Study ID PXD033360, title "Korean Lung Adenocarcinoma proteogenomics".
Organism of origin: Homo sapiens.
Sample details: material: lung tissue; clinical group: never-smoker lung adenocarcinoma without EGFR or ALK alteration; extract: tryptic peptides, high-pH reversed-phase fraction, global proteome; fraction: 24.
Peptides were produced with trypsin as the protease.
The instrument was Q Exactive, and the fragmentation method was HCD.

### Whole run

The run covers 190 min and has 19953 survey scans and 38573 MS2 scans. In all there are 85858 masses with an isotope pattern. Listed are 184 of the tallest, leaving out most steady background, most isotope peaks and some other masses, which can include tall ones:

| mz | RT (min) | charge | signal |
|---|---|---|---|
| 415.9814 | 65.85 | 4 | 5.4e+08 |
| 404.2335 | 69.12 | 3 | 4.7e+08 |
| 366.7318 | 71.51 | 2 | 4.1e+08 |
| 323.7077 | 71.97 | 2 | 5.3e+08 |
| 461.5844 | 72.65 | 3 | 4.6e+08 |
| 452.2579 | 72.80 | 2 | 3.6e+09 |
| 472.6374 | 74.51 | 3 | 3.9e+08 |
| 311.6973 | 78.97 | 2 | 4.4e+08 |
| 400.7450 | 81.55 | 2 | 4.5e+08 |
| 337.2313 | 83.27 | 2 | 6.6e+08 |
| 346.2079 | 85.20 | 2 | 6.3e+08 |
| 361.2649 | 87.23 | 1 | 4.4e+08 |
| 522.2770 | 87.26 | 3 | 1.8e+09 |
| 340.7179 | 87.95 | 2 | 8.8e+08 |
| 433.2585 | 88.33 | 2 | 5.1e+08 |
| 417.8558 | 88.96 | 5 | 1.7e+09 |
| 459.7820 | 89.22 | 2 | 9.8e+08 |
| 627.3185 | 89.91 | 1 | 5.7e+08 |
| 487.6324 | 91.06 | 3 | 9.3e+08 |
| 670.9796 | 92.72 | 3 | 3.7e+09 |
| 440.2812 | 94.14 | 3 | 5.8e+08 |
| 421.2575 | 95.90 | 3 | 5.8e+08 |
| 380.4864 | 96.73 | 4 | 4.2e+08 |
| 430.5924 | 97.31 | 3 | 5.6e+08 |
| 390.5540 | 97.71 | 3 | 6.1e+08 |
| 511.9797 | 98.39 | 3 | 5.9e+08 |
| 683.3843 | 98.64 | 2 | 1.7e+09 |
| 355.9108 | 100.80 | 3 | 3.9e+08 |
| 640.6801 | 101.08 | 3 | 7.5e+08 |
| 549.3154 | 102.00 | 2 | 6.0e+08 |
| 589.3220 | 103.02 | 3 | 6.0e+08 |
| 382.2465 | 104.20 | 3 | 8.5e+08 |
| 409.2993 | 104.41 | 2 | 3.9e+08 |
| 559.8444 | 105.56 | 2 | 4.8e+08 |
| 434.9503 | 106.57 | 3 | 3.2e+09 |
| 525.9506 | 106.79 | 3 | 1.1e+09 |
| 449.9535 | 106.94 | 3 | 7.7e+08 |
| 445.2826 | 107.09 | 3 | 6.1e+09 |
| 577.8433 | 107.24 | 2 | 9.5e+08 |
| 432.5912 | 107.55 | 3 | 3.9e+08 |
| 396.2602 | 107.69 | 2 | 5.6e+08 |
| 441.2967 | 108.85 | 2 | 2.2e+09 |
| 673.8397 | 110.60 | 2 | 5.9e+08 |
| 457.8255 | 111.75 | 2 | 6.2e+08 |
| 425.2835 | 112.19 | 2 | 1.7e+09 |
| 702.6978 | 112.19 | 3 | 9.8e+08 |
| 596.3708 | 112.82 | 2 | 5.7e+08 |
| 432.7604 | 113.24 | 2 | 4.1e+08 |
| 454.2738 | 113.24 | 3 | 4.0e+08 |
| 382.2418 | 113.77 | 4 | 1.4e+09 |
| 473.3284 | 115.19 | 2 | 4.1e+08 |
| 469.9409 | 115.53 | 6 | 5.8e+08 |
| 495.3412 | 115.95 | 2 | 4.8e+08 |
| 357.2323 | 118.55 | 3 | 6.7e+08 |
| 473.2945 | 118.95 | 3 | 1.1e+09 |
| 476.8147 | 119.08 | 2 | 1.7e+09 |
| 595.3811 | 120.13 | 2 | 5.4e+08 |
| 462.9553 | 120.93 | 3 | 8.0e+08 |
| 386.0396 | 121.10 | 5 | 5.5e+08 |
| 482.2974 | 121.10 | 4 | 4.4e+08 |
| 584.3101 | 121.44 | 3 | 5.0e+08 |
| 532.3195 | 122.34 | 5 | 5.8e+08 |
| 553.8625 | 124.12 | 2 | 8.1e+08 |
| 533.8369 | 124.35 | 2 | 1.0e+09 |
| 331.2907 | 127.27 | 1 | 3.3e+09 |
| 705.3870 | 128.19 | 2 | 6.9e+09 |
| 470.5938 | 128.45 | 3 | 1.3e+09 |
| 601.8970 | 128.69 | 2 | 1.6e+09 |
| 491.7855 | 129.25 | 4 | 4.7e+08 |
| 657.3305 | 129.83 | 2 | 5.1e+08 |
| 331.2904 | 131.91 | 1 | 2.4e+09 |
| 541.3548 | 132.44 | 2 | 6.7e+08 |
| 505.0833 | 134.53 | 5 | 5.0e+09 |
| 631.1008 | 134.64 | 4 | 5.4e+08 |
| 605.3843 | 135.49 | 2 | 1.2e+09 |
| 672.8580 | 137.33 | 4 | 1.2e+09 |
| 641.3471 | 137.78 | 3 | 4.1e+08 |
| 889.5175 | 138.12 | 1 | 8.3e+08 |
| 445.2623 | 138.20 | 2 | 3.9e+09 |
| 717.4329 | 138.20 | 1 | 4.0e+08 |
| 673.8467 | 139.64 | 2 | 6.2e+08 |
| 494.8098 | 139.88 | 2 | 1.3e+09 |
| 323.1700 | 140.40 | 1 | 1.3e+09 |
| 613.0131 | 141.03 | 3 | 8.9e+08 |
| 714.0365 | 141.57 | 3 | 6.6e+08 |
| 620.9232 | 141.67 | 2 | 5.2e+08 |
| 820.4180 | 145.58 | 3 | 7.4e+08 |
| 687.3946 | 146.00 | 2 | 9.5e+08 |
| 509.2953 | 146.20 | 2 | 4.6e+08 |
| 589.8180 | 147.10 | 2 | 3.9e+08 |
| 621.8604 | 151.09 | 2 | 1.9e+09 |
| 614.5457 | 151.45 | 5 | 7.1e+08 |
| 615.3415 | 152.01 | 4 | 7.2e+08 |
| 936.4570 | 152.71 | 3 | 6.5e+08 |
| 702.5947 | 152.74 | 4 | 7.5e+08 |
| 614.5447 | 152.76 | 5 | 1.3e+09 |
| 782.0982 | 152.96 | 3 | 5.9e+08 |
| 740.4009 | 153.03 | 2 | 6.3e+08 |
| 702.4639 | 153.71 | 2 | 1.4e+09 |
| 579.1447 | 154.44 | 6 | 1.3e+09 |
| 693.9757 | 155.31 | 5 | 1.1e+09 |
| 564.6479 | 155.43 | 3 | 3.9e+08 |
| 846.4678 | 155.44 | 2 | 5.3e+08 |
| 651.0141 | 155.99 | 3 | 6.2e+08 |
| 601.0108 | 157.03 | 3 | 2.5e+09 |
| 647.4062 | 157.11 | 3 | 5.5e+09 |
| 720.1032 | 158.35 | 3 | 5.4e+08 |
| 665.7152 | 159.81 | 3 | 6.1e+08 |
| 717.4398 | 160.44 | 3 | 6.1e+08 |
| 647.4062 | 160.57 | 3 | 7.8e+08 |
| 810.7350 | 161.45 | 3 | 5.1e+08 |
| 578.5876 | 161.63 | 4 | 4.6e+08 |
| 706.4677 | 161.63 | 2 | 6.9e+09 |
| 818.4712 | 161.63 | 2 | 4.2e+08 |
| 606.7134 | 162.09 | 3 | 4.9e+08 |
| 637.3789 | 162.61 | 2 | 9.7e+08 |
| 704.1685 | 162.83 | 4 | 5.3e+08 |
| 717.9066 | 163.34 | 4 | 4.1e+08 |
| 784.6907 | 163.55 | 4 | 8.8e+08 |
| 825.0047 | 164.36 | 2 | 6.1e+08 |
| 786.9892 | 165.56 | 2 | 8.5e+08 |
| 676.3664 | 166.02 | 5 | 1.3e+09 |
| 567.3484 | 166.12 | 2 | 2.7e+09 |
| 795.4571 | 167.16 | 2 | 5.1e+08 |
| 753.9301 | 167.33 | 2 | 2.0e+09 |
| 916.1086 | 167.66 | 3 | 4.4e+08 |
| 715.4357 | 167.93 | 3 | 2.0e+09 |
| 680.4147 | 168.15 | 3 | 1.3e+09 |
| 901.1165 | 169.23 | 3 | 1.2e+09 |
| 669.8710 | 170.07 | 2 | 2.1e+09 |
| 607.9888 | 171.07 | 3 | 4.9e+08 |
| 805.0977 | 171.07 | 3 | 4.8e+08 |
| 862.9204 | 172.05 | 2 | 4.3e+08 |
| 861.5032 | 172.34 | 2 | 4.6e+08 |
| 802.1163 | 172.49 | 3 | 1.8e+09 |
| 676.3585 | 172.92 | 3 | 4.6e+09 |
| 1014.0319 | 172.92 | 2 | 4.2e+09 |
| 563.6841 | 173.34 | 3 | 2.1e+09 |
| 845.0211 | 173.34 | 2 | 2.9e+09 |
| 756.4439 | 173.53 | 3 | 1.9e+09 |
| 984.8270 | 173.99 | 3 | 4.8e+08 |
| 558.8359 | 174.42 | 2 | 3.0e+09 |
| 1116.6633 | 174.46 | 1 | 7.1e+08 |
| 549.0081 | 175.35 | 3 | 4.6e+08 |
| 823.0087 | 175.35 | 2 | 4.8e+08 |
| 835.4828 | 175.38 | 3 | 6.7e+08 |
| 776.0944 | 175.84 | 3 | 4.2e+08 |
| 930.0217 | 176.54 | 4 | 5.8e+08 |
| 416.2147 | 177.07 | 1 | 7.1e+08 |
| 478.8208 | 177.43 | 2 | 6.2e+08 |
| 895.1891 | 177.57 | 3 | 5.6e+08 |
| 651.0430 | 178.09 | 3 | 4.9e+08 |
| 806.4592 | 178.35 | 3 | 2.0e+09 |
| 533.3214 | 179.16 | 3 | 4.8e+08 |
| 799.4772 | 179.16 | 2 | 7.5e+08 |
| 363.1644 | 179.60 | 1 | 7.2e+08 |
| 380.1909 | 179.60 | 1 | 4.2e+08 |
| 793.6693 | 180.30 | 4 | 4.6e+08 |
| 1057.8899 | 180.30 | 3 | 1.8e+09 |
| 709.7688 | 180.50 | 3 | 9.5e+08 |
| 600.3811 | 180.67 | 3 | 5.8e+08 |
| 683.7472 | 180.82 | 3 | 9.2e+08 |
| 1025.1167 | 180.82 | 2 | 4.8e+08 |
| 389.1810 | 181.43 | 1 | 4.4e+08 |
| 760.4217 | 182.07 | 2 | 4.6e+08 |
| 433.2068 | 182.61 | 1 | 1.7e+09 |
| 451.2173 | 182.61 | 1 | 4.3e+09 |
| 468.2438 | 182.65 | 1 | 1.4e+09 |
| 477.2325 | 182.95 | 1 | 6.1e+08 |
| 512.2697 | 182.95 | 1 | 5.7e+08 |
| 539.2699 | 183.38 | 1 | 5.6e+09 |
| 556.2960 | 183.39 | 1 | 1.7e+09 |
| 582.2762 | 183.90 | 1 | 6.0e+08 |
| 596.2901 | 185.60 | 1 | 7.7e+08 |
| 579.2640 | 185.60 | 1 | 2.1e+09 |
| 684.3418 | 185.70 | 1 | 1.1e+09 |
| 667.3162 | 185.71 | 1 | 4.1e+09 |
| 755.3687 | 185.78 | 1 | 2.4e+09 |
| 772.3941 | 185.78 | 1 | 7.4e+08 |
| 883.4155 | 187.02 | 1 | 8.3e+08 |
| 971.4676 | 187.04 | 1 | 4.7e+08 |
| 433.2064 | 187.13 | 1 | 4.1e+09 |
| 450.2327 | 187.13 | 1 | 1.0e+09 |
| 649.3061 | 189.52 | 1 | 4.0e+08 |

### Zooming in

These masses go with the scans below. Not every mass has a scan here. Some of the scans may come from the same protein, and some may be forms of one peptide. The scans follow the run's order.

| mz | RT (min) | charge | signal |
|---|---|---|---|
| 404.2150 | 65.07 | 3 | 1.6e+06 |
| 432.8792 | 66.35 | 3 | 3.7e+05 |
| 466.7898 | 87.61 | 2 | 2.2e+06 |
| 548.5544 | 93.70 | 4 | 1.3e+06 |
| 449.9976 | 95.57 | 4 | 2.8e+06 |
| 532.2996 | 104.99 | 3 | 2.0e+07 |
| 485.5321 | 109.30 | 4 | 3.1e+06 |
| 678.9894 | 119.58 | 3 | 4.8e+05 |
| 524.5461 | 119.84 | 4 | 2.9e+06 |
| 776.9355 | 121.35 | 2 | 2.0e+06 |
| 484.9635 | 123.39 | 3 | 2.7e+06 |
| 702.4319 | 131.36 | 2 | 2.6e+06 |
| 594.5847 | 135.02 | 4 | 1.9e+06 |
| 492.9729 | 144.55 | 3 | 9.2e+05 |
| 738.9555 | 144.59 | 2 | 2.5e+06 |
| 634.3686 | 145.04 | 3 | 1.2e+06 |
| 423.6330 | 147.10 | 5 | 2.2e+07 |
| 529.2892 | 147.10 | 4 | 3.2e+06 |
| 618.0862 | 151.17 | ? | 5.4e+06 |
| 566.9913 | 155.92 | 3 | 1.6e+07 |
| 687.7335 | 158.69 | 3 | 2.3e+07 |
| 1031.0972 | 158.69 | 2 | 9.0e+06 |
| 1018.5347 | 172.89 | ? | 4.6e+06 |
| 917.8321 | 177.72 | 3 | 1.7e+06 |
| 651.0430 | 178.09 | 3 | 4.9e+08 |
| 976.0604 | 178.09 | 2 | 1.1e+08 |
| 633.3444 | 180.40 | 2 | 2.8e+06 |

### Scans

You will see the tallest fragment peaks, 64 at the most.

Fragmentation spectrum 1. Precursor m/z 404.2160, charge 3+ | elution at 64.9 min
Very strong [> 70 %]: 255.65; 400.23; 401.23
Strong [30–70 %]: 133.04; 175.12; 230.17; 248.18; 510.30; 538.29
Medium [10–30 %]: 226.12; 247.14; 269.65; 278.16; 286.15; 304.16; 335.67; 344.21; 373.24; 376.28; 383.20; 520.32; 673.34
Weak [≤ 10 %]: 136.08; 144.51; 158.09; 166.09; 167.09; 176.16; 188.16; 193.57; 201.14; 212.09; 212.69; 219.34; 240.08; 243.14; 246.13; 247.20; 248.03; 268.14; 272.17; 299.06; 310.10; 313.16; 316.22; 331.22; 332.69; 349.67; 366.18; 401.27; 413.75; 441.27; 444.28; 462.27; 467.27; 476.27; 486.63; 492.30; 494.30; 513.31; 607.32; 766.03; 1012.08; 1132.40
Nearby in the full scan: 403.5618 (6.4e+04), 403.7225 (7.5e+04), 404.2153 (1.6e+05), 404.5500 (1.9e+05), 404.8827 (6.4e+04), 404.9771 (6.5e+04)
Best hit: [TMT6plex]-NGHC[Carbamidomethyl]IPQR, 0.99
Source protein: Sortilin-related receptor (SORL1, Q92673)
Identified fragments: 133.04 (immonium C(cam)), 158.09 (y(1)-17), 175.12 (y(1)), 226.12 (int(PQ)), 230.17 (tag ion), 269.65 (b(3)(2+)), 286.15 (y(2)-17), 316.22 (a(1)), 344.21 (b(1)), 349.67 (b(4)(2+)), 373.24 (a(2)), 383.20 (y(3)-17), 400.23 (y(3)), 401.23 (b(2)), 510.30 (a(3)), 513.31 (y(4)), 538.29 (b(3)), 673.34 (y(5))

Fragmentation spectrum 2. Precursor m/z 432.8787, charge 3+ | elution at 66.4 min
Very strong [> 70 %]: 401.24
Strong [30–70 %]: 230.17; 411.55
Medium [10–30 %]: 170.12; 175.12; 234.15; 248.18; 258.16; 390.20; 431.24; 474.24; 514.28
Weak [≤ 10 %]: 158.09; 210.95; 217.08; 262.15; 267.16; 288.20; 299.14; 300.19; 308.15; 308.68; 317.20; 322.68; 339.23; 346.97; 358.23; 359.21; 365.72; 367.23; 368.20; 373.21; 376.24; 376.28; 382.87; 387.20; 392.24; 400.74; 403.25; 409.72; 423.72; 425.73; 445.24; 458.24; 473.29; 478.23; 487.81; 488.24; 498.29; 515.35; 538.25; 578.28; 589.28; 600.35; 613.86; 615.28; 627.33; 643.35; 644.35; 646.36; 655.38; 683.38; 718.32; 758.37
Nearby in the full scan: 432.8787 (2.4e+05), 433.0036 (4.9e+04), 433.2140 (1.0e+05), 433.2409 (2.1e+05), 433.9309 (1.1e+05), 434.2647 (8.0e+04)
Best hit: [TMT6plex]-EREMAEM[Oxidation]R, 0.95
Source protein: Prelamin-A/C (LMNA, P02545)
Identified fragments: 158.09 (y(1)-17), 175.12 (y(1)), 230.17 (tag ion), 258.16 (b(2)(2+)), 322.68 (b(3)(2+)), 359.21 (b(1)), 387.20 (y(3)-64), 411.55 (prec-64(3+)), 423.72 (b(5)(2+)), 458.24 (y(4)-64), 488.24 (b(6)(2+)), 498.29 (b(2)-17), 589.28 (y(5)-64), 627.33 (b(3)-17), 644.35 (b(3)), 718.32 (y(6)-64), 758.37 (b(4)-17)

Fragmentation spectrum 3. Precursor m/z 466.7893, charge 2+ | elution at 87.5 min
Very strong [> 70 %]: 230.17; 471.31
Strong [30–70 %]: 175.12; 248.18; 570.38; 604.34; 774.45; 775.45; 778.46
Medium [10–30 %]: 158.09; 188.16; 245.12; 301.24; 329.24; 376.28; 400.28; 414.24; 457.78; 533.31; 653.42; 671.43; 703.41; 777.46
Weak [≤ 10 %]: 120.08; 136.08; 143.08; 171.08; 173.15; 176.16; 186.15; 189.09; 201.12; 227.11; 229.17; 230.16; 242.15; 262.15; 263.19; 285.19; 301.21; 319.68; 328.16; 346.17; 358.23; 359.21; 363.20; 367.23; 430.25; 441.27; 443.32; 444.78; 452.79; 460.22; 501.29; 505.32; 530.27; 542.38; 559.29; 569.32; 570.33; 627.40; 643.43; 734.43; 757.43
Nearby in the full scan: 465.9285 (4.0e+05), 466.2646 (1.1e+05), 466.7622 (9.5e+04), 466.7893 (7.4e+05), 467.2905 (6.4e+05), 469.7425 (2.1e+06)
Best hit: [TMT6plex]-VAAVTSR, 0.99
Source protein: Sortilin-related receptor (SORL1, Q92673)
Identified fragments: 143.08 (int(AA)), 158.09 (y(1)-17), 171.08 (int(TS-18)), 175.12 (y(1)), 189.09 (int(TS)), 201.12 (int(VT)), 230.17 (tag ion), 242.15 (int(AAV)), 245.12 (y(2)-17), 262.15 (y(2)), 301.24 (a(1)), 329.24 (b(1)), 346.17 (y(3)-17), 363.20 (y(3)), 400.28 (b(2)), 443.32 (a(3)), 457.78 (prec-18(2+)), 471.31 (b(3)), 533.31 (y(5)), 542.38 (a(4)), 570.38 (b(4)), 604.34 (y(6)), 643.43 (a(5)), 653.42 (b(5)-18), 671.43 (b(5))

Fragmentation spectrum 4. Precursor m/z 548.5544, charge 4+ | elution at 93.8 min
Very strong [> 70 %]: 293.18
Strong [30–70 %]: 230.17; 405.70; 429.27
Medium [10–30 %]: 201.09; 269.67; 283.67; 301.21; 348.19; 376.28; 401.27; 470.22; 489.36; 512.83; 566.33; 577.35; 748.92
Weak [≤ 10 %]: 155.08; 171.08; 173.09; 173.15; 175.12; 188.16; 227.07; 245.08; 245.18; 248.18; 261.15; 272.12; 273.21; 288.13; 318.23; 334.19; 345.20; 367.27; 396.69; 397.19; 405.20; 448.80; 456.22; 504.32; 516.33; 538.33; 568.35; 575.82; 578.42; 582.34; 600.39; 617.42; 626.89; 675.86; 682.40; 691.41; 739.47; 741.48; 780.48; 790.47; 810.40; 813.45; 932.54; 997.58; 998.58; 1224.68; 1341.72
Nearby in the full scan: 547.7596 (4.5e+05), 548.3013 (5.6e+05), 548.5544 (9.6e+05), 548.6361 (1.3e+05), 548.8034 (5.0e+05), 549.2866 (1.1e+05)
Best hit: [TMT6plex]-AQHEDQ[Deamidated]VEQYK[TMT6plex]K[TMT6plex], 0.99
Source protein: Prelamin-A/C (LMNA, P02545)
Identified fragments: 227.07 (int(ED-18)), 230.17 (tag ion), 245.08 (int(ED)), 245.18 (y(2)(3+)), 273.21 (a(1)), 283.67 (b(3)(2+)), 301.21 (b(1)), 348.19 (b(4)(2+)), 367.27 (y(2)(2+)), 376.28 (y(1)), 396.69 (b(5)-18(2+)), 397.19 (b(5)-17(2+)), 401.27 (a(2)), 405.70 (b(5)(2+)), 429.27 (b(2)), 448.80 (y(3)(2+)), 470.22 (b(6)(2+)), 504.32 (y(4)-17(2+)), 512.83 (y(4)(2+)), 538.33 (a(3)), 566.33 (b(3)), 568.35 (y(5)-18(2+)), 577.35 (y(5)(2+)), 626.89 (y(6)(2+)), 682.40 (y(7)-18(2+)), 691.41 (y(7)(2+)), 748.92 (y(8)(2+)), 810.40 (b(5)), 813.45 (y(9)(2+))

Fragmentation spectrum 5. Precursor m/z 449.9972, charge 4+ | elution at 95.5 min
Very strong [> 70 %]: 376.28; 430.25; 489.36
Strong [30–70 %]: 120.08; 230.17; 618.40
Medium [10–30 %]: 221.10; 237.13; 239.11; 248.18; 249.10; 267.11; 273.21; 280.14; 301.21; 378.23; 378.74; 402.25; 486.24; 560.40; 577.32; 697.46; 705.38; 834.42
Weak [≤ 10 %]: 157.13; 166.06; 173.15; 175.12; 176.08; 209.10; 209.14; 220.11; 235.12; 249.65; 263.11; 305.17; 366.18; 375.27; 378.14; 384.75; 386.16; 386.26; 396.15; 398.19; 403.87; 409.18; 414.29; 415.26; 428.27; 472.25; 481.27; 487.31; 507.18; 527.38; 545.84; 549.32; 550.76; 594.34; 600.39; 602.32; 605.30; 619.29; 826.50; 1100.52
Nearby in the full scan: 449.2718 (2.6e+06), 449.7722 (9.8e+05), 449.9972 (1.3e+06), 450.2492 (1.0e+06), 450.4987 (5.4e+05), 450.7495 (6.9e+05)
Best hit: [TMT6plex]-AEFQEHEHALK[TMT6plex], 0.99
Source protein: RNA-binding protein 28 (RBM28, Q9NW13)
Identified fragments: 120.08 (immonium F), 209.10 (int(HA)), 230.17 (tag ion), 239.11 (int(EH-28)), 249.10 (int(EH-18)), 267.11 (int(EH)), 273.21 (a(1)), 301.21 (b(1)), 376.28 (y(1)), 378.14 (int(EHE-18)), 396.15 (int(EHE)), 402.25 (a(2)), 430.25 (b(2)), 486.24 (b(6)(2+)), 489.36 (y(2)), 549.32 (a(3)), 550.76 (b(7)(2+)), 560.40 (y(3)), 577.32 (b(3)), 602.32 (y(8)-17(2+)), 619.29 (b(8)(2+)), 697.46 (y(4)), 705.38 (b(4)), 826.50 (y(5)), 834.42 (b(5)), 1100.52 (b(7))

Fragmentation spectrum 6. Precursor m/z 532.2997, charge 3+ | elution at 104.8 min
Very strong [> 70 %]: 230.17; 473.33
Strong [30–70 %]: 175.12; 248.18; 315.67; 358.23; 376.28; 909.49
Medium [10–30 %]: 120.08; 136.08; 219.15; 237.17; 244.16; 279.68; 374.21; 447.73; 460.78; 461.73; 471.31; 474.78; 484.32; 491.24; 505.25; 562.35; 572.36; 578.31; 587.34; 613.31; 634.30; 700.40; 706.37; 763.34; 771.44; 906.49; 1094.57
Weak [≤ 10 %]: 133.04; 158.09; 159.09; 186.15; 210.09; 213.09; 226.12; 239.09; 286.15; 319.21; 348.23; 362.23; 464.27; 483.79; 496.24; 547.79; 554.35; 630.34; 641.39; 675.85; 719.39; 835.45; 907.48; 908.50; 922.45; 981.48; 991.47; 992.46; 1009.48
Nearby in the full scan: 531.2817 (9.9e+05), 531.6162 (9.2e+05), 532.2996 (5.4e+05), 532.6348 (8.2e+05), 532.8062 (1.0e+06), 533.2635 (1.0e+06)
Best hit: [TMT6plex]-REDYESLPK[TMT6plex], 0.99
Source protein: Deoxynucleoside triphosphate triphosphohydrolase SAMHD1 (SAMHD1, Q9Y3Z3)
Identified fragments: 136.08 (immonium Y), 230.17 (tag ion), 237.17 (y(2)(2+)), 315.67 (b(3)(2+)), 376.28 (y(1)), 461.73 (b(5)(2+)), 473.33 (y(2)), 496.24 (b(6)-18(2+)), 505.25 (b(6)(2+)), 613.31 (b(3)-17), 630.34 (b(3)), 922.45 (b(5)), 981.48 (a(6)), 991.47 (b(6)-18), 992.46 (b(6)-17), 1009.48 (b(6))

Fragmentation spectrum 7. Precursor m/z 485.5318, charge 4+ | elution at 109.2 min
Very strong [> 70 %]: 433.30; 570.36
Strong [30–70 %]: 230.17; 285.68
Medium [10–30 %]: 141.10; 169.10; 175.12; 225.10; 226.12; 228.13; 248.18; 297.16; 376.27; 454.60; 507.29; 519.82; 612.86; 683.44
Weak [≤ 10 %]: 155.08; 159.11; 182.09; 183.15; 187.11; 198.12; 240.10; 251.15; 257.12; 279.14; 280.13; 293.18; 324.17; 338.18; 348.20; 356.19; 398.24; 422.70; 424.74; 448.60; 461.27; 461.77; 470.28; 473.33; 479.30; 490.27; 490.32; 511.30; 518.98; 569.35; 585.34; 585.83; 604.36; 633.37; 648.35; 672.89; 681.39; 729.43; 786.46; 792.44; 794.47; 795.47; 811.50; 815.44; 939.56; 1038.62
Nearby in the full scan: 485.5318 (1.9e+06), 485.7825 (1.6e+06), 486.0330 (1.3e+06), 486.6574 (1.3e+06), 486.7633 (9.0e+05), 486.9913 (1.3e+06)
Best hit: APQAPLHSVVQQLHGK[TMT6plex], 0.99
Source protein: Ribosomal protein S6 kinase alpha-1 (RPS6KA1, Q15418)
Identified fragments: 141.10 (a(2)), 159.11 (int(SV-28)), 169.10 (b(2)), 187.11 (int(SV)), 198.12 (int(PQ-28)), 225.10 (int(HS)), 226.12 (int(PQ)), 228.13 (int(VQ)), 230.17 (tag ion), 251.15 (int(LH)), 257.12 (int(QQ)), 279.14 (b(3)-18), 280.13 (b(3)-17), 285.68 (y(3)(2+)), 297.16 (b(3)), 324.17 (int(HSV)), 338.18 (int(LHS)), 348.20 (int(PLH)), 356.19 (int(VQQ)), 376.27 (y(1)), 433.30 (y(2)), 454.60 (y(10)(3+)), 461.77 (y(6)-17(2+)), 470.28 (y(6)(2+)), 507.29 (int(PQAPL)), 511.30 (y(7)-17(2+)), 519.82 (y(7)(2+)), 569.35 (y(8)(2+)), 570.36 (y(3)), 604.36 (y(9)-17(2+)), 612.86 (y(9)(2+)), 633.37 (int(PLHSVV)), 681.39 (y(10)(2+)), 683.44 (y(4)), 786.46 (y(12)(2+)), 794.47 (y(5)-17), 795.47 (y(5)-17 iso1), 811.50 (y(5)), 939.56 (y(6)), 1038.62 (y(7))

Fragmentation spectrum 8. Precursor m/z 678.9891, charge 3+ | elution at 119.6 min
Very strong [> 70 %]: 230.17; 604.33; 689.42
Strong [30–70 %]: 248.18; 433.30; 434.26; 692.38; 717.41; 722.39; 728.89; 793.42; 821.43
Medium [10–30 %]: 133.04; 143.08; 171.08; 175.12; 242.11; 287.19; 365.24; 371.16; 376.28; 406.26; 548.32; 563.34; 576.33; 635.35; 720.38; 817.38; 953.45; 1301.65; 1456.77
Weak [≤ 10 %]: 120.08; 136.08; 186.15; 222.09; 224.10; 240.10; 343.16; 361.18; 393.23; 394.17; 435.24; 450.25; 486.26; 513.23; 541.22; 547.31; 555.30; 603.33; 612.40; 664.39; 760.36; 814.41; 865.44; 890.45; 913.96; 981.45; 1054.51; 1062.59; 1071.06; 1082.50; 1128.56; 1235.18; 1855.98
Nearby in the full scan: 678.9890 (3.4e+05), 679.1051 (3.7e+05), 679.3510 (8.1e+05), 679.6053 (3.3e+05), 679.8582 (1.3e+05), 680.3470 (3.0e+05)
Best hit: [TMT6plex]-YGLEEC[Carbamidomethyl]TC[Carbamidomethyl]ASSDGK[TMT6plex], 0.99
Source protein: Disintegrin and metalloproteinase domain-containing protein 10 (ADAM10, O14672)
Identified fragments: 133.04 (immonium C(cam)), 136.08 (immonium Y), 230.17 (tag ion), 365.24 (a(1)), 376.28 (y(1)), 393.23 (b(1)), 433.30 (y(2)), 450.25 (b(2)), 548.32 (y(3)), 563.34 (b(3)), 635.35 (y(4)), 692.38 (b(4)), 722.39 (y(5)), 793.42 (y(6)), 821.43 (b(5)), 953.45 (y(7)), 981.45 (b(6)), 1054.51 (y(8)), 1082.50 (b(7))

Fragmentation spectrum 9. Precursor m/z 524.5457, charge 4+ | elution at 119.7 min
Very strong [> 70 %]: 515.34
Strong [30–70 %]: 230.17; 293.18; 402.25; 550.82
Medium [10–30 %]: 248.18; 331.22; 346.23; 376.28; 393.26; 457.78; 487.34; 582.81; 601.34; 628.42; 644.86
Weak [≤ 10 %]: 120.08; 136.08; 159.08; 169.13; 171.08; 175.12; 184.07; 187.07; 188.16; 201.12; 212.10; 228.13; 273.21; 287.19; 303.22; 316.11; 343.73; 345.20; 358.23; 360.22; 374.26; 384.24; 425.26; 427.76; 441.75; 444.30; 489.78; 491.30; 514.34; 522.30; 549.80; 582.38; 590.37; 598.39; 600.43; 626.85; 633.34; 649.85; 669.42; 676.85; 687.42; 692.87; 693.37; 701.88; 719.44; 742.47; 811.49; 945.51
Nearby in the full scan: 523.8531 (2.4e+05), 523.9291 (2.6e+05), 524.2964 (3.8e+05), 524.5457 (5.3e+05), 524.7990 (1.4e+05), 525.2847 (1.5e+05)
Best hit: [TMT6plex]-TALINSTGEEVAM[Oxidation]RK[TMT6plex] selected as M+1, 0.99
Source protein: Prelamin-A/C (LMNA, P02545)
Identified fragments: 159.08 (int(TG)), 187.07 (int(GE)), 228.13 (int(IN)), 230.17 (tag ion), 303.22 (a(1)), 316.11 (int(GEE)), 331.22 (b(1)), 374.26 (a(2)), 376.28 (y(1)), 384.24 (b(2)-18), 393.26 (y(5)-64(2+)), 402.25 (b(2)), 425.26 (y(5)(2+)), 457.78 (y(6)-64(2+)), 487.34 (a(3)), 489.78 (y(6)(2+)), 515.34 (b(3)), 550.82 (y(8)-64(2+)), 582.81 (y(8)(2+)), 600.43 (a(4)), 601.34 (y(9)-64(2+)), 628.42 (b(4)), 633.34 (y(9)(2+)), 644.86 (y(10)-64(2+)), 676.85 (y(10)(2+)), 742.47 (b(5)), 811.49 (b(6)-18)

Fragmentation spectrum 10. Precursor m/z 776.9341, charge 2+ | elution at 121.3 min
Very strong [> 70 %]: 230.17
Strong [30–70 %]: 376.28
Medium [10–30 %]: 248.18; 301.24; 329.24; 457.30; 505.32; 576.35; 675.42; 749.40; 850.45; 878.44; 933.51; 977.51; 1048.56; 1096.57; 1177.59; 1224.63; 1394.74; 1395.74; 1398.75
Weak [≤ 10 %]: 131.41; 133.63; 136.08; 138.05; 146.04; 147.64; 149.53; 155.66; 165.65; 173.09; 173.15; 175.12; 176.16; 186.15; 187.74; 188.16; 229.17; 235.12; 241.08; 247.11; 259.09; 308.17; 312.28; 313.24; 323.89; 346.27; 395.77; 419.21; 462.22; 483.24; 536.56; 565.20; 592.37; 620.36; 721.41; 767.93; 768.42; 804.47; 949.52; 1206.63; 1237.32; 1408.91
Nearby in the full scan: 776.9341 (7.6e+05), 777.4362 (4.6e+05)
Best hit: [TMT6plex]-VQYEEVAEK[TMT6plex], 0.99
Source protein: Vacuolar protein sorting-associated protein 52 homolog (VPS52, Q8N1B4)
Identified fragments: 136.08 (immonium Y), 230.17 (tag ion), 241.08 (int(EE-18)), 259.09 (int(EE)), 301.24 (a(1)), 329.24 (b(1)), 376.28 (y(1)), 457.30 (b(2)), 505.32 (y(2)), 576.35 (y(3)), 592.37 (a(3)), 620.36 (b(3)), 675.42 (y(4)), 721.41 (a(4)), 749.40 (b(4)), 767.93 (prec-18(2+)), 768.42 (prec-17(2+)), 804.47 (y(5)), 850.45 (a(5)), 878.44 (b(5)), 933.51 (y(6)), 949.52 (a(6)), 977.51 (b(6)), 1048.56 (b(7)), 1096.57 (y(7)), 1177.59 (b(8)), 1206.63 (y(8)-18), 1224.63 (y(8))

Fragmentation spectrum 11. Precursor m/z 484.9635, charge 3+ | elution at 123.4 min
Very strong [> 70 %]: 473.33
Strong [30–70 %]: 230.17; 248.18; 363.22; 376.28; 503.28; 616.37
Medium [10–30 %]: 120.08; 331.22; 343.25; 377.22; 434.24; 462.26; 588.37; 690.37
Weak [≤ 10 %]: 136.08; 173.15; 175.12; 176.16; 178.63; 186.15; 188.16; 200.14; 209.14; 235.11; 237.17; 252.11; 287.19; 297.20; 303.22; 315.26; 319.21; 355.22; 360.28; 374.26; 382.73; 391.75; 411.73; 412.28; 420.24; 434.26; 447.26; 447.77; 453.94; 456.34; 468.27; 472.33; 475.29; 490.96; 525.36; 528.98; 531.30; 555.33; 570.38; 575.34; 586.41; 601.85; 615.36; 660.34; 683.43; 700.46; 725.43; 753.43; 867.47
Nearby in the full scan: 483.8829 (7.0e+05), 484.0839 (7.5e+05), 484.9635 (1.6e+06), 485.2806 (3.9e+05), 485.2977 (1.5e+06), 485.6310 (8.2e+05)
Best hit: [TMT6plex]-LC[Carbamidomethyl]LHNLPK[TMT6plex], 0.99
Source protein: RNA-binding protein 28 (RBM28, Q9NW13)
Identified fragments: 230.17 (tag ion), 237.17 (y(2)(2+)), 252.11 (int(HN)), 315.26 (a(1)), 343.25 (b(1)), 376.28 (y(1)), 377.22 (b(4)(2+)), 434.24 (b(5)(2+)), 473.33 (y(2)), 475.29 (a(2)), 503.28 (b(2)), 586.41 (y(3)), 588.37 (a(3)), 616.37 (b(3)), 683.43 (y(4)-17), 700.46 (y(4)), 725.43 (a(4)), 753.43 (b(4)), 867.47 (b(5))

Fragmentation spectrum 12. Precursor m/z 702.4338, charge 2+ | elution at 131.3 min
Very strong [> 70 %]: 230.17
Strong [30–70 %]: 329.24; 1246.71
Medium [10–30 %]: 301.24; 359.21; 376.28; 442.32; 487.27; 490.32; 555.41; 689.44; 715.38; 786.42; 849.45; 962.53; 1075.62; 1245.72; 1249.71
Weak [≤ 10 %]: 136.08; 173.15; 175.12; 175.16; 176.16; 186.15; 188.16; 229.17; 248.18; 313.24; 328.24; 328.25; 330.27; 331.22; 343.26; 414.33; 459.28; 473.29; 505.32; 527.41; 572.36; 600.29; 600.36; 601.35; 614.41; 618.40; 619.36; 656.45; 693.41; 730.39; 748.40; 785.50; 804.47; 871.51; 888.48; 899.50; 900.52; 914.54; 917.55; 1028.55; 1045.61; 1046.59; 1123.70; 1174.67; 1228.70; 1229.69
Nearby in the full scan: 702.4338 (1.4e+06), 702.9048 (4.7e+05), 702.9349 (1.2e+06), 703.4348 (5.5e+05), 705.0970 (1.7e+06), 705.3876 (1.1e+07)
Best hit: [TMT6plex]-VLLTEENK[TMT6plex], 0.90
Source protein: Serine/threonine-protein kinase MRCK alpha (CDC42BPA, Q5VT25)
Identified fragments: 230.17 (tag ion), 301.24 (a(1)), 329.24 (b(1)), 376.28 (y(1)), 414.33 (a(2)), 442.32 (b(2)), 473.29 (y(2)-17), 490.32 (y(2)), 527.41 (a(3)), 555.41 (b(3)), 601.35 (y(3)-18), 619.36 (y(3)), 656.45 (b(4)), 730.39 (y(4)-18), 748.40 (y(4)), 785.50 (b(5)), 849.45 (y(5)), 914.54 (b(6)), 962.53 (y(6)), 1075.62 (y(7))
Likely interfering peptide: [TMT6plex]-EQLDALEK[TMT6plex], 2+, precursor 702.41. Ions: 487.27 (b(2)), 505.32 (y(2)), 600.36 (b(3)), 618.40 (y(3)), 689.44 (y(4)), 715.38 (b(4)), 786.42 (b(5)), 804.47 (y(5)), 899.50 (b(6)), 917.55 (y(6)), 1045.61 (y(7))

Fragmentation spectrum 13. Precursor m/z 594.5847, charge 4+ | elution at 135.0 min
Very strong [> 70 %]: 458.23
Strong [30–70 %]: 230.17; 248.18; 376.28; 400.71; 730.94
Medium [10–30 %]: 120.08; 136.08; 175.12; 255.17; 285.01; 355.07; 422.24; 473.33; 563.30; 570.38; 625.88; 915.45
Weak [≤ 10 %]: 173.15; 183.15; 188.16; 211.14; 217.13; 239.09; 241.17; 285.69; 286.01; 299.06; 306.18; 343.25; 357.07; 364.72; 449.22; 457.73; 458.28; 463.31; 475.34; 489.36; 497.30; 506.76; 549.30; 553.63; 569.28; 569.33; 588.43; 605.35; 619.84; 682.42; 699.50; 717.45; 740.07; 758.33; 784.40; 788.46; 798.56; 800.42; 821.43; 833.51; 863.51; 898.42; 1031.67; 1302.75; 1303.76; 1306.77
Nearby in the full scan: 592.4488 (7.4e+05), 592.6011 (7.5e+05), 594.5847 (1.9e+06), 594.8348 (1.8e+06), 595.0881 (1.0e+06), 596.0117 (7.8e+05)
Best hit: [TMT6plex]-RQNGDDPLLTYRFPPK[TMT6plex], 0.99
Source protein: Prelamin-A/C (LMNA, P02545)
Identified fragments: 120.08 (immonium F), 136.08 (immonium Y), 183.15 (int(PL-28)), 211.14 (int(PL)), 230.17 (tag ion), 285.69 (y(3)(2+)), 306.18 (b(3)-17(2+)), 376.28 (y(1)), 400.71 (b(5)(2+)), 449.22 (b(6)-18(2+)), 458.23 (b(6)(2+)), 473.33 (y(2)), 497.30 (b(2)-17), 506.76 (b(7)(2+)), 553.63 (b(12)(3+)), 563.30 (b(8)(2+)), 569.33 (y(7)(2+)), 570.38 (y(3)), 619.84 (b(9)(2+)), 625.88 (y(8)(2+)), 682.42 (y(9)(2+)), 717.45 (y(4)), 730.94 (y(10)(2+)), 788.46 (y(11)(2+)), 800.42 (b(5)), 821.43 (b(12)-17(2+)), 898.42 (b(6)-17), 915.45 (b(6))

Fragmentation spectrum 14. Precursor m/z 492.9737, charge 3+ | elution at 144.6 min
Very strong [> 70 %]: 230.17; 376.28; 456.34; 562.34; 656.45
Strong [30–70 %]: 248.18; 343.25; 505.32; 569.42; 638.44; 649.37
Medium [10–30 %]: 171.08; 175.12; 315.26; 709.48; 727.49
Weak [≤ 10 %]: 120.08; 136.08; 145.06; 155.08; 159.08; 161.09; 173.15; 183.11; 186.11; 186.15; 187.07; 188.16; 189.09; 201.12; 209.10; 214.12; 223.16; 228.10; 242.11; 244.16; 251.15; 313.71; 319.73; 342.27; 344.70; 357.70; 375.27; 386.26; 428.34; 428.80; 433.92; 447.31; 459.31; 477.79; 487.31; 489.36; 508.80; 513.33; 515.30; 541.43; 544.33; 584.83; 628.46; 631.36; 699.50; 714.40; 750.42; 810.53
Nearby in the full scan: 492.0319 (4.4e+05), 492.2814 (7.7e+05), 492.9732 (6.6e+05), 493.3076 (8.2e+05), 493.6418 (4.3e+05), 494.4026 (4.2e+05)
Best hit: [TMT6plex]-LLLSATSGEK[TMT6plex], 0.99
Source protein: RNA-binding protein 28 (RBM28, Q9NW13)
Identified fragments: 145.06 (int(SG)), 159.08 (int(SA)), 161.09 (int(TS-28)), 171.08 (int(TS-18)), 183.11 (int(LS-18)), 187.07 (int(GE)), 189.09 (int(TS)), 201.12 (int(LS)), 230.17 (tag ion), 244.16 (y(2)-18(2+)), 315.26 (a(1)), 343.25 (b(1)), 376.28 (y(1)), 428.34 (a(2)), 456.34 (b(2)), 487.31 (y(2)-18), 505.32 (y(2)), 541.43 (a(3)), 544.33 (y(3)-18), 562.34 (y(3)), 569.42 (b(3)), 628.46 (a(4)), 631.36 (y(4)-18), 638.44 (b(4)-18), 649.37 (y(4)), 656.45 (b(4)), 699.50 (a(5)), 709.48 (b(5)-18), 727.49 (b(5)), 750.42 (y(5)), 810.53 (b(6)-18)

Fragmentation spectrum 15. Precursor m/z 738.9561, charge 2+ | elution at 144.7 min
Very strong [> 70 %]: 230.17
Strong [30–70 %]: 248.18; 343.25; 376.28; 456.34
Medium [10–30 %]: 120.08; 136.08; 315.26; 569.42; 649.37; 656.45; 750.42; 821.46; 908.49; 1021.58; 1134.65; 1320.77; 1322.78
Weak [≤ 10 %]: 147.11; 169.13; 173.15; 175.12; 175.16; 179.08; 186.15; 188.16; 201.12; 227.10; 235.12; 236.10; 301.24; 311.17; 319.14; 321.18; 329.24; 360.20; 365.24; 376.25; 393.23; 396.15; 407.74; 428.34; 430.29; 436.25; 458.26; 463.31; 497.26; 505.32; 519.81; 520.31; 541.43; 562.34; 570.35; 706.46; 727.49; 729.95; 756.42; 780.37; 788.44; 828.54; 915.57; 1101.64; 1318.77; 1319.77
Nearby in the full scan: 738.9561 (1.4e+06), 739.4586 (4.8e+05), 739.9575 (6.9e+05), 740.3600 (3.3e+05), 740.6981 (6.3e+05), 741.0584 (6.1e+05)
Same neutral mass as scan 14, in a different charge state and at about the same time. Shared peaks include that scan's b(3), b(4), b(5), y(1), y(2), y(3), y(4) and y(5).
Best hit: [TMT6plex]-LLLSATSGEK[TMT6plex], 0.99
Source protein: RNA-binding protein 28 (RBM28, Q9NW13)
Identified fragments: 201.12 (int(LS)), 230.17 (tag ion), 315.26 (a(1)), 343.25 (b(1)), 376.28 (y(1)), 428.34 (a(2)), 456.34 (b(2)), 505.32 (y(2)), 541.43 (a(3)), 562.34 (y(3)), 569.42 (b(3)), 649.37 (y(4)), 656.45 (b(4)), 727.49 (b(5)), 729.95 (prec-18(2+)), 750.42 (y(5)), 821.46 (y(6)), 828.54 (b(6)), 908.49 (y(7)), 915.57 (b(7)), 1021.58 (y(8)), 1101.64 (b(9)), 1134.65 (y(9))

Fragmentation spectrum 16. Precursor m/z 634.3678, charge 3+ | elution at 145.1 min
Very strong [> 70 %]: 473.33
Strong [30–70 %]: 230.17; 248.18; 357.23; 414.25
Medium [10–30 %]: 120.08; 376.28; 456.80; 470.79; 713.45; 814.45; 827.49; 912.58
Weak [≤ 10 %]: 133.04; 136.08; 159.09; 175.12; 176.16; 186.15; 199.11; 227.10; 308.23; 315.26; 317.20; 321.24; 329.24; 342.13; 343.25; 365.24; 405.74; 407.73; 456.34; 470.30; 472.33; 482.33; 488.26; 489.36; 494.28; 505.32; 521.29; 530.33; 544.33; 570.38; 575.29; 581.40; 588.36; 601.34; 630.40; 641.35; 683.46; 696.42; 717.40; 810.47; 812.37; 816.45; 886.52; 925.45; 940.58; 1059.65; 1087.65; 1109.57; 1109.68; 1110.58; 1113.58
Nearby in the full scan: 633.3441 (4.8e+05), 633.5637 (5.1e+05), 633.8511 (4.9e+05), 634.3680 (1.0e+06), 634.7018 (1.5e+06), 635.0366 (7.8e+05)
Best hit: [TMT6plex]-RLVDNIFPEDPK[TMT6plex], 0.98
Source protein: Protein EFR3 homolog A (EFR3A, Q14156)
Identified fragments: 120.08 (immonium F), 199.11 (int(PE-28)), 227.10 (int(PE)), 230.17 (tag ion), 342.13 (int(PED)), 357.23 (b(4)(2+)), 376.28 (y(1)), 405.74 (b(5)-17(2+)), 407.73 (y(5)(2+)), 414.25 (b(5)(2+)), 470.79 (b(6)(2+)), 473.33 (y(2)), 482.33 (b(2)-17), 544.33 (b(7)(2+)), 581.40 (b(3)-17), 588.36 (y(3)), 696.42 (b(4)-17), 713.45 (b(4)), 717.40 (y(4)), 810.47 (b(5)-17), 814.45 (y(5)), 827.49 (b(5)), 912.58 (a(6)), 940.58 (b(6)), 1059.65 (a(7)), 1087.65 (b(7))

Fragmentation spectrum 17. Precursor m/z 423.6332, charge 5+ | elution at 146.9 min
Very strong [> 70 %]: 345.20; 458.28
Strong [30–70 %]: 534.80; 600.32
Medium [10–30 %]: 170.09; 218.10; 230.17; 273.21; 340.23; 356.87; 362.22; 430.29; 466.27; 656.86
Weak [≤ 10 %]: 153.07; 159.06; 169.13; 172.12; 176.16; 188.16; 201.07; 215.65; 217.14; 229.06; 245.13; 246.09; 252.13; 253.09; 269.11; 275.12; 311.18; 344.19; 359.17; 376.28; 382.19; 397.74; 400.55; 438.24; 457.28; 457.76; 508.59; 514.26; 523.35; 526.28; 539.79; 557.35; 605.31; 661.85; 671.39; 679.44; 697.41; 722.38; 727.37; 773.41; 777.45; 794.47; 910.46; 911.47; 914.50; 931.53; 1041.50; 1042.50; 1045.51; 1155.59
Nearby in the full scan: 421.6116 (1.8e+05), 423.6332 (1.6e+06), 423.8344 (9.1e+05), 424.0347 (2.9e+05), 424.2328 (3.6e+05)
Best hit: [TMT6plex]-DIVNMLMHHDRFK[TMT6plex], 0.99
Source protein: Glycogen phosphorylase, brain form (PYGB, P11216) (or a close relative)
Identified fragments: 217.14 (int(ML-28)), 218.10 (int(NM-28)), 230.17 (tag ion), 245.13 (int(ML)), 246.09 (int(NM)), 253.09 (int(HD)), 269.11 (int(MH)), 275.12 (int(HH)), 311.18 (y(5)(3+)), 340.23 (y(3)(2+)), 345.20 (b(1)), 356.87 (y(6)(3+)), 359.17 (int(NML)), 376.28 (y(1)), 382.19 (int(LMH)), 397.74 (y(4)(2+)), 400.55 (y(7)(3+)), 430.29 (a(2)), 438.24 (y(8)(3+)), 457.76 (y(5)-17(2+)), 458.28 (b(2)), 466.27 (y(5)(2+)), 523.35 (y(2)), 526.28 (y(6)-17(2+)), 534.80 (y(6)(2+)), 557.35 (b(3)), 600.32 (y(7)(2+)), 656.86 (y(8)(2+)), 671.39 (b(4)), 679.44 (y(3)), 722.38 (y(9)(2+)), 777.45 (y(4)-17), 794.47 (y(4)), 914.50 (y(5)-17), 931.53 (y(5))

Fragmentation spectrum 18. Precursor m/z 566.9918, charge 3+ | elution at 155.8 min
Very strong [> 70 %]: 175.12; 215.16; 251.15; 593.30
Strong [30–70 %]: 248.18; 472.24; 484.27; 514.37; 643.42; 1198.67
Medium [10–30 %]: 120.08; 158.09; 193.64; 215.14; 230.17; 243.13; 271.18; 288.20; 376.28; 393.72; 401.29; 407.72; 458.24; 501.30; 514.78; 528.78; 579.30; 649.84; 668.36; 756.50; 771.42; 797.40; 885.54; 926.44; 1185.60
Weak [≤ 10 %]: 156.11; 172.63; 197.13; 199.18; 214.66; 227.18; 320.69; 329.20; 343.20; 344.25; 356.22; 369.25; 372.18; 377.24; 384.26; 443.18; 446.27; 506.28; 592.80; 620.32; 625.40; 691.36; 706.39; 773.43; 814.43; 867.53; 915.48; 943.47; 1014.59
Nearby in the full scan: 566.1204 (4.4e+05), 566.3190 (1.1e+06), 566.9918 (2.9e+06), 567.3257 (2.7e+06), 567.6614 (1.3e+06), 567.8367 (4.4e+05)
Best hit: [TMT6plex]-RDPSEEIEILLR, 0.99
Source protein: Ribosomal protein S6 kinase alpha-1 (RPS6KA1, Q15418) (or a close relative)
Identified fragments: 158.09 (y(1)-17), 175.12 (y(1)), 193.64 (b(1)(2+)), 199.18 (int(IL-28)), 215.14 (int(EI-28)), 227.18 (int(IL)), 230.17 (tag ion), 243.13 (int(EI)), 251.15 (b(2)(2+)), 271.18 (y(2)-17), 288.20 (y(2)), 343.20 (b(4)(2+)), 356.22 (int(IEI)), 372.18 (int(EEI)), 384.26 (y(3)-17), 401.29 (y(3)), 407.72 (b(5)(2+)), 443.18 (int(PSEE)), 472.24 (b(6)(2+)), 484.27 (b(2)-17), 501.30 (b(2)), 514.37 (y(4)), 528.78 (b(7)(2+)), 593.30 (b(8)(2+)), 625.40 (y(5)-18), 643.42 (y(5)), 649.84 (b(9)(2+)), 668.36 (b(4)-17), 706.39 (b(10)(2+)), 756.50 (y(6)), 797.40 (b(5)-17), 814.43 (b(5)), 867.53 (y(7)-18), 885.54 (y(7)), 915.48 (a(6)), 926.44 (b(6)-17), 943.47 (b(6)), 1014.59 (y(8)), 1185.60 (b(8)), 1198.67 (y(10))

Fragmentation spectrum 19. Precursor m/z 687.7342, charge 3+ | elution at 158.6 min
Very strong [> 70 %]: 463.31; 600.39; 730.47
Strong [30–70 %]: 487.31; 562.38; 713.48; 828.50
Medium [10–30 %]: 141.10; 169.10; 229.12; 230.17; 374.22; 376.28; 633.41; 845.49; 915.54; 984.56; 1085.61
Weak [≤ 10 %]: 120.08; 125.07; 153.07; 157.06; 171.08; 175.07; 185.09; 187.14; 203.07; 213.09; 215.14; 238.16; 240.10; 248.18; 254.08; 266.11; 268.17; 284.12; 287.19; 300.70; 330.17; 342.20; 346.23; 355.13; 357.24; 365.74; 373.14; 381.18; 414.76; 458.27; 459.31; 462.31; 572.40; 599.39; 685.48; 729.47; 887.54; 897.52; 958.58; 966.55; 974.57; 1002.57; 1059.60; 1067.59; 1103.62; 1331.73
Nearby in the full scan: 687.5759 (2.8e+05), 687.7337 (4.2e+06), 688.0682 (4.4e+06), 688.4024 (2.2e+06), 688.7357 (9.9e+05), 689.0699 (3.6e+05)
Best hit: [TMT6plex]-GSLLIDSSTIDPAVSK[TMT6plex], 0.99
Source protein: 3-hydroxyisobutyrate dehydrogenase, mitochondrial (HIBADH, P31937)
Identified fragments: 141.10 (int(PA-28)), 157.06 (int(SS-18)), 169.10 (int(PA)), 175.07 (int(SS)), 185.09 (int(DP-28)), 187.14 (int(TI-28)), 203.07 (int(DS)), 213.09 (int(DP)), 215.14 (int(TI)), 229.12 (int(ID)), 230.17 (tag ion), 268.17 (int(PAV)), 284.12 (int(DPA)), 287.19 (b(1)), 330.17 (int(TID)), 342.20 (int(LID)), 346.23 (a(2)), 365.74 (y(5)(2+)), 374.22 (b(2)), 376.28 (y(1)), 459.31 (a(3)), 463.31 (y(2)), 487.31 (b(3)), 562.38 (y(3)), 572.40 (a(4)), 600.39 (b(4)), 633.41 (y(4)), 685.48 (a(5)), 713.48 (b(5)), 730.47 (y(5)), 828.50 (b(6)), 845.49 (y(6)), 887.54 (a(7)), 897.52 (b(7)-18), 915.54 (b(7)), 958.58 (y(7)), 974.57 (a(8)), 984.56 (b(8)-18), 1002.57 (b(8)), 1085.61 (b(9)-18), 1103.62 (b(9)), 1331.73 (b(11))

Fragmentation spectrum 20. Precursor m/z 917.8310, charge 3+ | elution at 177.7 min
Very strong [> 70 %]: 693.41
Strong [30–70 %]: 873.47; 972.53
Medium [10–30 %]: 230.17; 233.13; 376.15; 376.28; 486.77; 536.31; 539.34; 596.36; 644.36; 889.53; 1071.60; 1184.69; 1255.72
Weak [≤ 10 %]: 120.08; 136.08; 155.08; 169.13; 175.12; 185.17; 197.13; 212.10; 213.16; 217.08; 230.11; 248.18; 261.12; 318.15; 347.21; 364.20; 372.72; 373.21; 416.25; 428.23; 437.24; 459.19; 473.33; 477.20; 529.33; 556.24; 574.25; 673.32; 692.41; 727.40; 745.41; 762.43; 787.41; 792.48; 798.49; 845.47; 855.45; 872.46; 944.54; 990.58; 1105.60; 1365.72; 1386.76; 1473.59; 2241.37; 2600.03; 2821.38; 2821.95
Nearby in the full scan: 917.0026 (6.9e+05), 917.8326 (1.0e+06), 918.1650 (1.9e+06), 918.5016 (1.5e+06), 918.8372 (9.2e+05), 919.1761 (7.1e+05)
Best hit: [TMT6plex]-WLDTQVVLAMPYDTPVPGYK[TMT6plex], 0.99
Source protein: Glycogen phosphorylase, brain form (PYGB, P11216)
Identified fragments: 136.08 (immonium Y), 155.08 (int(PG)), 169.13 (int(PV-28)), 185.17 (int(VL-28)), 197.13 (int(PV)), 212.10 (int(TQ-18)), 213.16 (int(VL)), 217.08 (int(DT)), 230.11 (int(TQ)), 230.17 (tag ion), 233.13 (int(PY-28)), 261.12 (int(PY)), 318.15 (int(PGY)), 347.21 (y(4)(2+)), 376.15 (int(PYD)), 376.28 (y(1)), 416.25 (b(1)), 477.20 (int(PYDT)), 529.33 (b(2)), 539.34 (y(2)), 574.25 (int(PYDTP)), 596.36 (y(3)), 644.36 (b(3)), 673.32 (int(PYDTPV)), 693.41 (y(4)), 727.40 (b(4)-18), 745.41 (b(4)), 792.48 (y(5)), 845.47 (a(5)), 855.45 (b(5)-18), 873.47 (b(5)), 889.53 (y(6)), 944.54 (a(6)), 972.53 (b(6)), 990.58 (y(7)), 1071.60 (b(7)), 1105.60 (y(8)), 1184.69 (b(8)), 1255.72 (b(9)), 1365.72 (y(10)), 1386.76 (b(10))

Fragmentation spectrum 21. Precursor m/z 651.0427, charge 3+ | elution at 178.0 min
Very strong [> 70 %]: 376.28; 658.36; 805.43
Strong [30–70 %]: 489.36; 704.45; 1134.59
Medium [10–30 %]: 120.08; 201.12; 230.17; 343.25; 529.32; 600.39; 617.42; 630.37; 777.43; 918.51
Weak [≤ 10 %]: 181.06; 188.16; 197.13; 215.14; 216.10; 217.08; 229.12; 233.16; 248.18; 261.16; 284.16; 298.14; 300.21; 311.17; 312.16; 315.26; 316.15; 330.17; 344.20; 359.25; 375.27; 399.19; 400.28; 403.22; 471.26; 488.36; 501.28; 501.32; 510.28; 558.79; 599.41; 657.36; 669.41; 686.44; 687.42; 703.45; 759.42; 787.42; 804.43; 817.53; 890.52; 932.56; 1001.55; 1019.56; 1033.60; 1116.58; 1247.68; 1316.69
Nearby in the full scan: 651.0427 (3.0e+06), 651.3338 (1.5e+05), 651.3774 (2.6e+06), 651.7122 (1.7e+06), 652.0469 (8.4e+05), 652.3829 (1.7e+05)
Best hit: [TMT6plex]-IGEEFLTDLSQLK[TMT6plex], 0.99
Source protein: Glycogen phosphorylase, brain form (PYGB, P11216)
Identified fragments: 120.08 (immonium F), 197.13 (int(LT-18)), 201.12 (int(LS)), 215.14 (int(LT)), 216.10 (int(SQ)), 217.08 (int(TD)), 229.12 (int(DL)), 230.17 (tag ion), 233.16 (int(FL-28)), 261.16 (int(FL)), 298.14 (int(DLS-18)), 312.16 (int(LTD-18)), 315.26 (a(1)), 316.15 (int(DLS)), 330.17 (int(LTD)), 343.25 (b(1)), 359.25 (y(1)-17), 376.28 (y(1)), 400.28 (b(2)), 489.36 (y(2)), 501.32 (a(3)), 529.32 (b(3)), 599.41 (y(3)-18), 600.39 (y(3)-17), 617.42 (y(3)), 630.37 (a(4)), 658.36 (b(4)), 686.44 (y(4)-18), 687.42 (y(4)-17), 704.45 (y(4)), 777.43 (a(5)), 787.42 (b(5)-18), 805.43 (b(5)), 817.53 (y(5)), 890.52 (a(6)), 918.51 (b(6)), 932.56 (y(6)), 1001.55 (b(7)-18), 1019.56 (b(7)), 1033.60 (y(7)), 1116.58 (b(8)-18), 1134.59 (b(8)), 1247.68 (b(9)), 1316.69 (b(10)-18)

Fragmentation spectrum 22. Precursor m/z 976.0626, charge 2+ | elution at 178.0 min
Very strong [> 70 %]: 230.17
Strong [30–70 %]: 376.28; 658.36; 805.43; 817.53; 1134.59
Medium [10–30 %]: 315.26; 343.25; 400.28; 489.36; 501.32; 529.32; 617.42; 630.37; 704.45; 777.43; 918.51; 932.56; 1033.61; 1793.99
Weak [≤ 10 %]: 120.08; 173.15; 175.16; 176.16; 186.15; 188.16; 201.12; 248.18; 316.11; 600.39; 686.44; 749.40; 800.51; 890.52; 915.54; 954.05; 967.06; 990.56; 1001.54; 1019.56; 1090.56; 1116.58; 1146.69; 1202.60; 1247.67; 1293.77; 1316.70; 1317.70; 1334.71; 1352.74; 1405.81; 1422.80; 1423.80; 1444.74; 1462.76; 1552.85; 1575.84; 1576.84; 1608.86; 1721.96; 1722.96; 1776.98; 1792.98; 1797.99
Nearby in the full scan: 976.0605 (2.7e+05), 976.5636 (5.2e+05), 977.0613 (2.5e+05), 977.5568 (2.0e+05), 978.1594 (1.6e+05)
Same neutral mass as scan 21, in a different charge state and at about the same time. Recurring here: that scan's b(9), y(1), y(2), y(3), y(4), y(5), y(6) and y(7).
Best hit: [TMT6plex]-IGEEFLTDLSQLK[TMT6plex], 0.99
Source protein: Glycogen phosphorylase, brain form (PYGB, P11216)
Identified fragments: 120.08 (immonium F), 201.12 (int(LS)), 230.17 (tag ion), 315.26 (a(1)), 316.11 (int(GEE)), 343.25 (b(1)), 376.28 (y(1)), 400.28 (b(2)), 489.36 (y(2)), 501.32 (a(3)), 529.32 (b(3)), 600.39 (y(3)-17), 617.42 (y(3)), 630.37 (a(4)), 658.36 (b(4)), 686.44 (y(4)-18), 704.45 (y(4)), 777.43 (a(5)), 800.51 (y(5)-17), 805.43 (b(5)), 817.53 (y(5)), 890.52 (a(6)), 915.54 (y(6)-17), 918.51 (b(6)), 932.56 (y(6)), 967.06 (prec-18(2+)), 1001.54 (b(7)-18), 1019.56 (b(7)), 1033.61 (y(7)), 1116.58 (b(8)-18), 1134.59 (b(8)), 1146.69 (y(8)), 1247.67 (b(9)), 1293.77 (y(9)), 1316.70 (b(10)-18), 1334.71 (b(10)), 1422.80 (y(10)), 1423.80 (y(10) iso1), 1444.74 (b(11)-18), 1462.76 (b(11)), 1575.84 (b(12)), 1576.84 (b(12) iso1), 1608.86 (y(12))

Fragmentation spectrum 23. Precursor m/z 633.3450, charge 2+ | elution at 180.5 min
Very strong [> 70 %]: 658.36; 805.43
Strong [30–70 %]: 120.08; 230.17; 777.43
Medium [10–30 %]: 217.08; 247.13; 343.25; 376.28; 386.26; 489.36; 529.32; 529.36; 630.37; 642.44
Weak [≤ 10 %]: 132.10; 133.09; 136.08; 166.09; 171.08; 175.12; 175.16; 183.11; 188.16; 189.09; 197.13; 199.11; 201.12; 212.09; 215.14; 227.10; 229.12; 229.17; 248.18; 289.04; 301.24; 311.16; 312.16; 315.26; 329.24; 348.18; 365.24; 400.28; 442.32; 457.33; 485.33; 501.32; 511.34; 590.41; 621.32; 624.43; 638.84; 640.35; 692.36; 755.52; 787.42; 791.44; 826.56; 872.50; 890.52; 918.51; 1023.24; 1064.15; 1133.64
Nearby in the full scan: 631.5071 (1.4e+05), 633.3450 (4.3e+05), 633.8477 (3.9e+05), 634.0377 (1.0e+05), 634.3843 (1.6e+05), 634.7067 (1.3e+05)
Compared with scan 21, this peptide measures about 685.43 Da lighter. Recurring here: scan 21's b(1), b(2), b(3), b(4), b(5) and b(6). Shifted by that mass: that scan's y(5) to 132.10 (y(1) here), y(6) to 247.13 (y(2) here), y(7) to 348.18 (y(3) here).
Best hit: [TMT6plex]-IGEEFLTDL, 0.99
Source protein: Glycogen phosphorylase, brain form (PYGB, P11216)
Identified fragments: 120.08 (immonium F), 132.10 (y(1)), 189.09 (int(TD-28)), 197.13 (int(LT-18)), 215.14 (int(LT)), 217.08 (int(TD)), 229.12 (y(2)-18), 230.17 (tag ion), 247.13 (y(2)), 315.26 (a(1)), 343.25 (b(1)), 348.18 (y(3)), 400.28 (b(2)), 501.32 (a(3)), 529.32 (b(3)), 630.37 (a(4)), 640.35 (b(4)-18), 658.36 (b(4)), 777.43 (a(5)), 787.42 (b(5)-18), 805.43 (b(5)), 890.52 (a(6)), 918.51 (b(6))

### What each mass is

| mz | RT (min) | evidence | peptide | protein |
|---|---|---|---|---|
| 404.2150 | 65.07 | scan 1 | [TMT6plex]-NGHC[Carbamidomethyl]IPQR | SORL1 |
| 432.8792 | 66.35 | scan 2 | [TMT6plex]-EREMAEM[Oxidation]R | LMNA |
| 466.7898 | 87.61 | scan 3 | [TMT6plex]-VAAVTSR | SORL1 |
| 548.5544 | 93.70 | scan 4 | [TMT6plex]-AQHEDQ[Deamidated]VEQYK[TMT6plex]K[TMT6plex] | LMNA |
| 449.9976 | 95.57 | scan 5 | [TMT6plex]-AEFQEHEHALK[TMT6plex] | RBM28 |
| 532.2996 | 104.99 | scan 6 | [TMT6plex]-REDYESLPK[TMT6plex] | SAMHD1 |
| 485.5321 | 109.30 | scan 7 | APQAPLHSVVQQLHGK[TMT6plex] | RPS6KA1 |
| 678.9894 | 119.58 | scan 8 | [TMT6plex]-YGLEEC[Carbamidomethyl]TC[Carbamidomethyl]ASSDGK[TMT6plex] | ADAM10 |
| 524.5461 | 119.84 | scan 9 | [TMT6plex]-TALINSTGEEVAM[Oxidation]RK[TMT6plex] selected as M+1 | LMNA |
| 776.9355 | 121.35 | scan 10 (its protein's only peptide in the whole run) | [TMT6plex]-VQYEEVAEK[TMT6plex] | VPS52 (rests on one peptide) |
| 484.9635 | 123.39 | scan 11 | [TMT6plex]-LC[Carbamidomethyl]LHNLPK[TMT6plex] | RBM28 |
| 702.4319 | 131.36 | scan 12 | [TMT6plex]-VLLTEENK[TMT6plex] | CDC42BPA |
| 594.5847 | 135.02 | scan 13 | [TMT6plex]-RQNGDDPLLTYRFPPK[TMT6plex] | LMNA |
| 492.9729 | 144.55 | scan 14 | [TMT6plex]-LLLSATSGEK[TMT6plex] | RBM28 |
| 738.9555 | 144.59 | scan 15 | [TMT6plex]-LLLSATSGEK[TMT6plex] | RBM28 |
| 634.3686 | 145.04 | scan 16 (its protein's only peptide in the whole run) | [TMT6plex]-RLVDNIFPEDPK[TMT6plex] | EFR3A (rests on one peptide) |
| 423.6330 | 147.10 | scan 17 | [TMT6plex]-DIVNMLMHHDRFK[TMT6plex] | PYGB (or a close relative) |
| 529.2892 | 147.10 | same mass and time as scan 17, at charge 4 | [TMT6plex]-DIVNMLMHHDRFK[TMT6plex] | PYGB (or a close relative) |
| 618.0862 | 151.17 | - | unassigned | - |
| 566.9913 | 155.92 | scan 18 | [TMT6plex]-RDPSEEIEILLR | RPS6KA1 (or a close relative) |
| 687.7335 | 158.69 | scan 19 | [TMT6plex]-GSLLIDSSTIDPAVSK[TMT6plex] | HIBADH |
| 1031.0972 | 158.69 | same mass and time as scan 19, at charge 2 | [TMT6plex]-GSLLIDSSTIDPAVSK[TMT6plex] | HIBADH |
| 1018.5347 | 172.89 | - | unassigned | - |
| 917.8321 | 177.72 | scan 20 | [TMT6plex]-WLDTQVVLAMPYDTPVPGYK[TMT6plex] | PYGB |
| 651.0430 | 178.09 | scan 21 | [TMT6plex]-IGEEFLTDLSQLK[TMT6plex] | PYGB |
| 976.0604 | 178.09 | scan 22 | [TMT6plex]-IGEEFLTDLSQLK[TMT6plex] | PYGB |
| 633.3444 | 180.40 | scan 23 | [TMT6plex]-IGEEFLTDL | PYGB |

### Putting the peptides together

- Scans 1 and 3: 2 peptides of Sortilin-related receptor (SORL1, Q92673). These scans cover residues 1208-1215 and 1723-1729 of its 2214 residues.
- Scans 2, 4, 9 and 13: 4 peptides of Prelamin-A/C (LMNA, P02545). These scans cover residues 250-261, 342-349, 471-486 and 528-542 of its 664 residues.
- Scans 5, 11, 14 and 15: 3 peptides of RNA-binding protein 28 (RBM28, Q9NW13). These scans cover residues 489-496, 506-515 and 545-555 of its 759 residues.
- Scans 7 and 18: 2 peptides of Ribosomal protein S6 kinase alpha-1 (RPS6KA1, Q15418). These scans cover residues 395-410 and 454-465 of its 735 residues. 1 of the peptides could also come from a close relative.
- Scans 17, 20, 21, 22 and 23: 4 peptides of Glycogen phosphorylase, brain form (PYGB, P11216). These scans cover residues 216-235, 508-520 and 761-773 of its 843 residues. 1 of the peptides could also come from a close relative.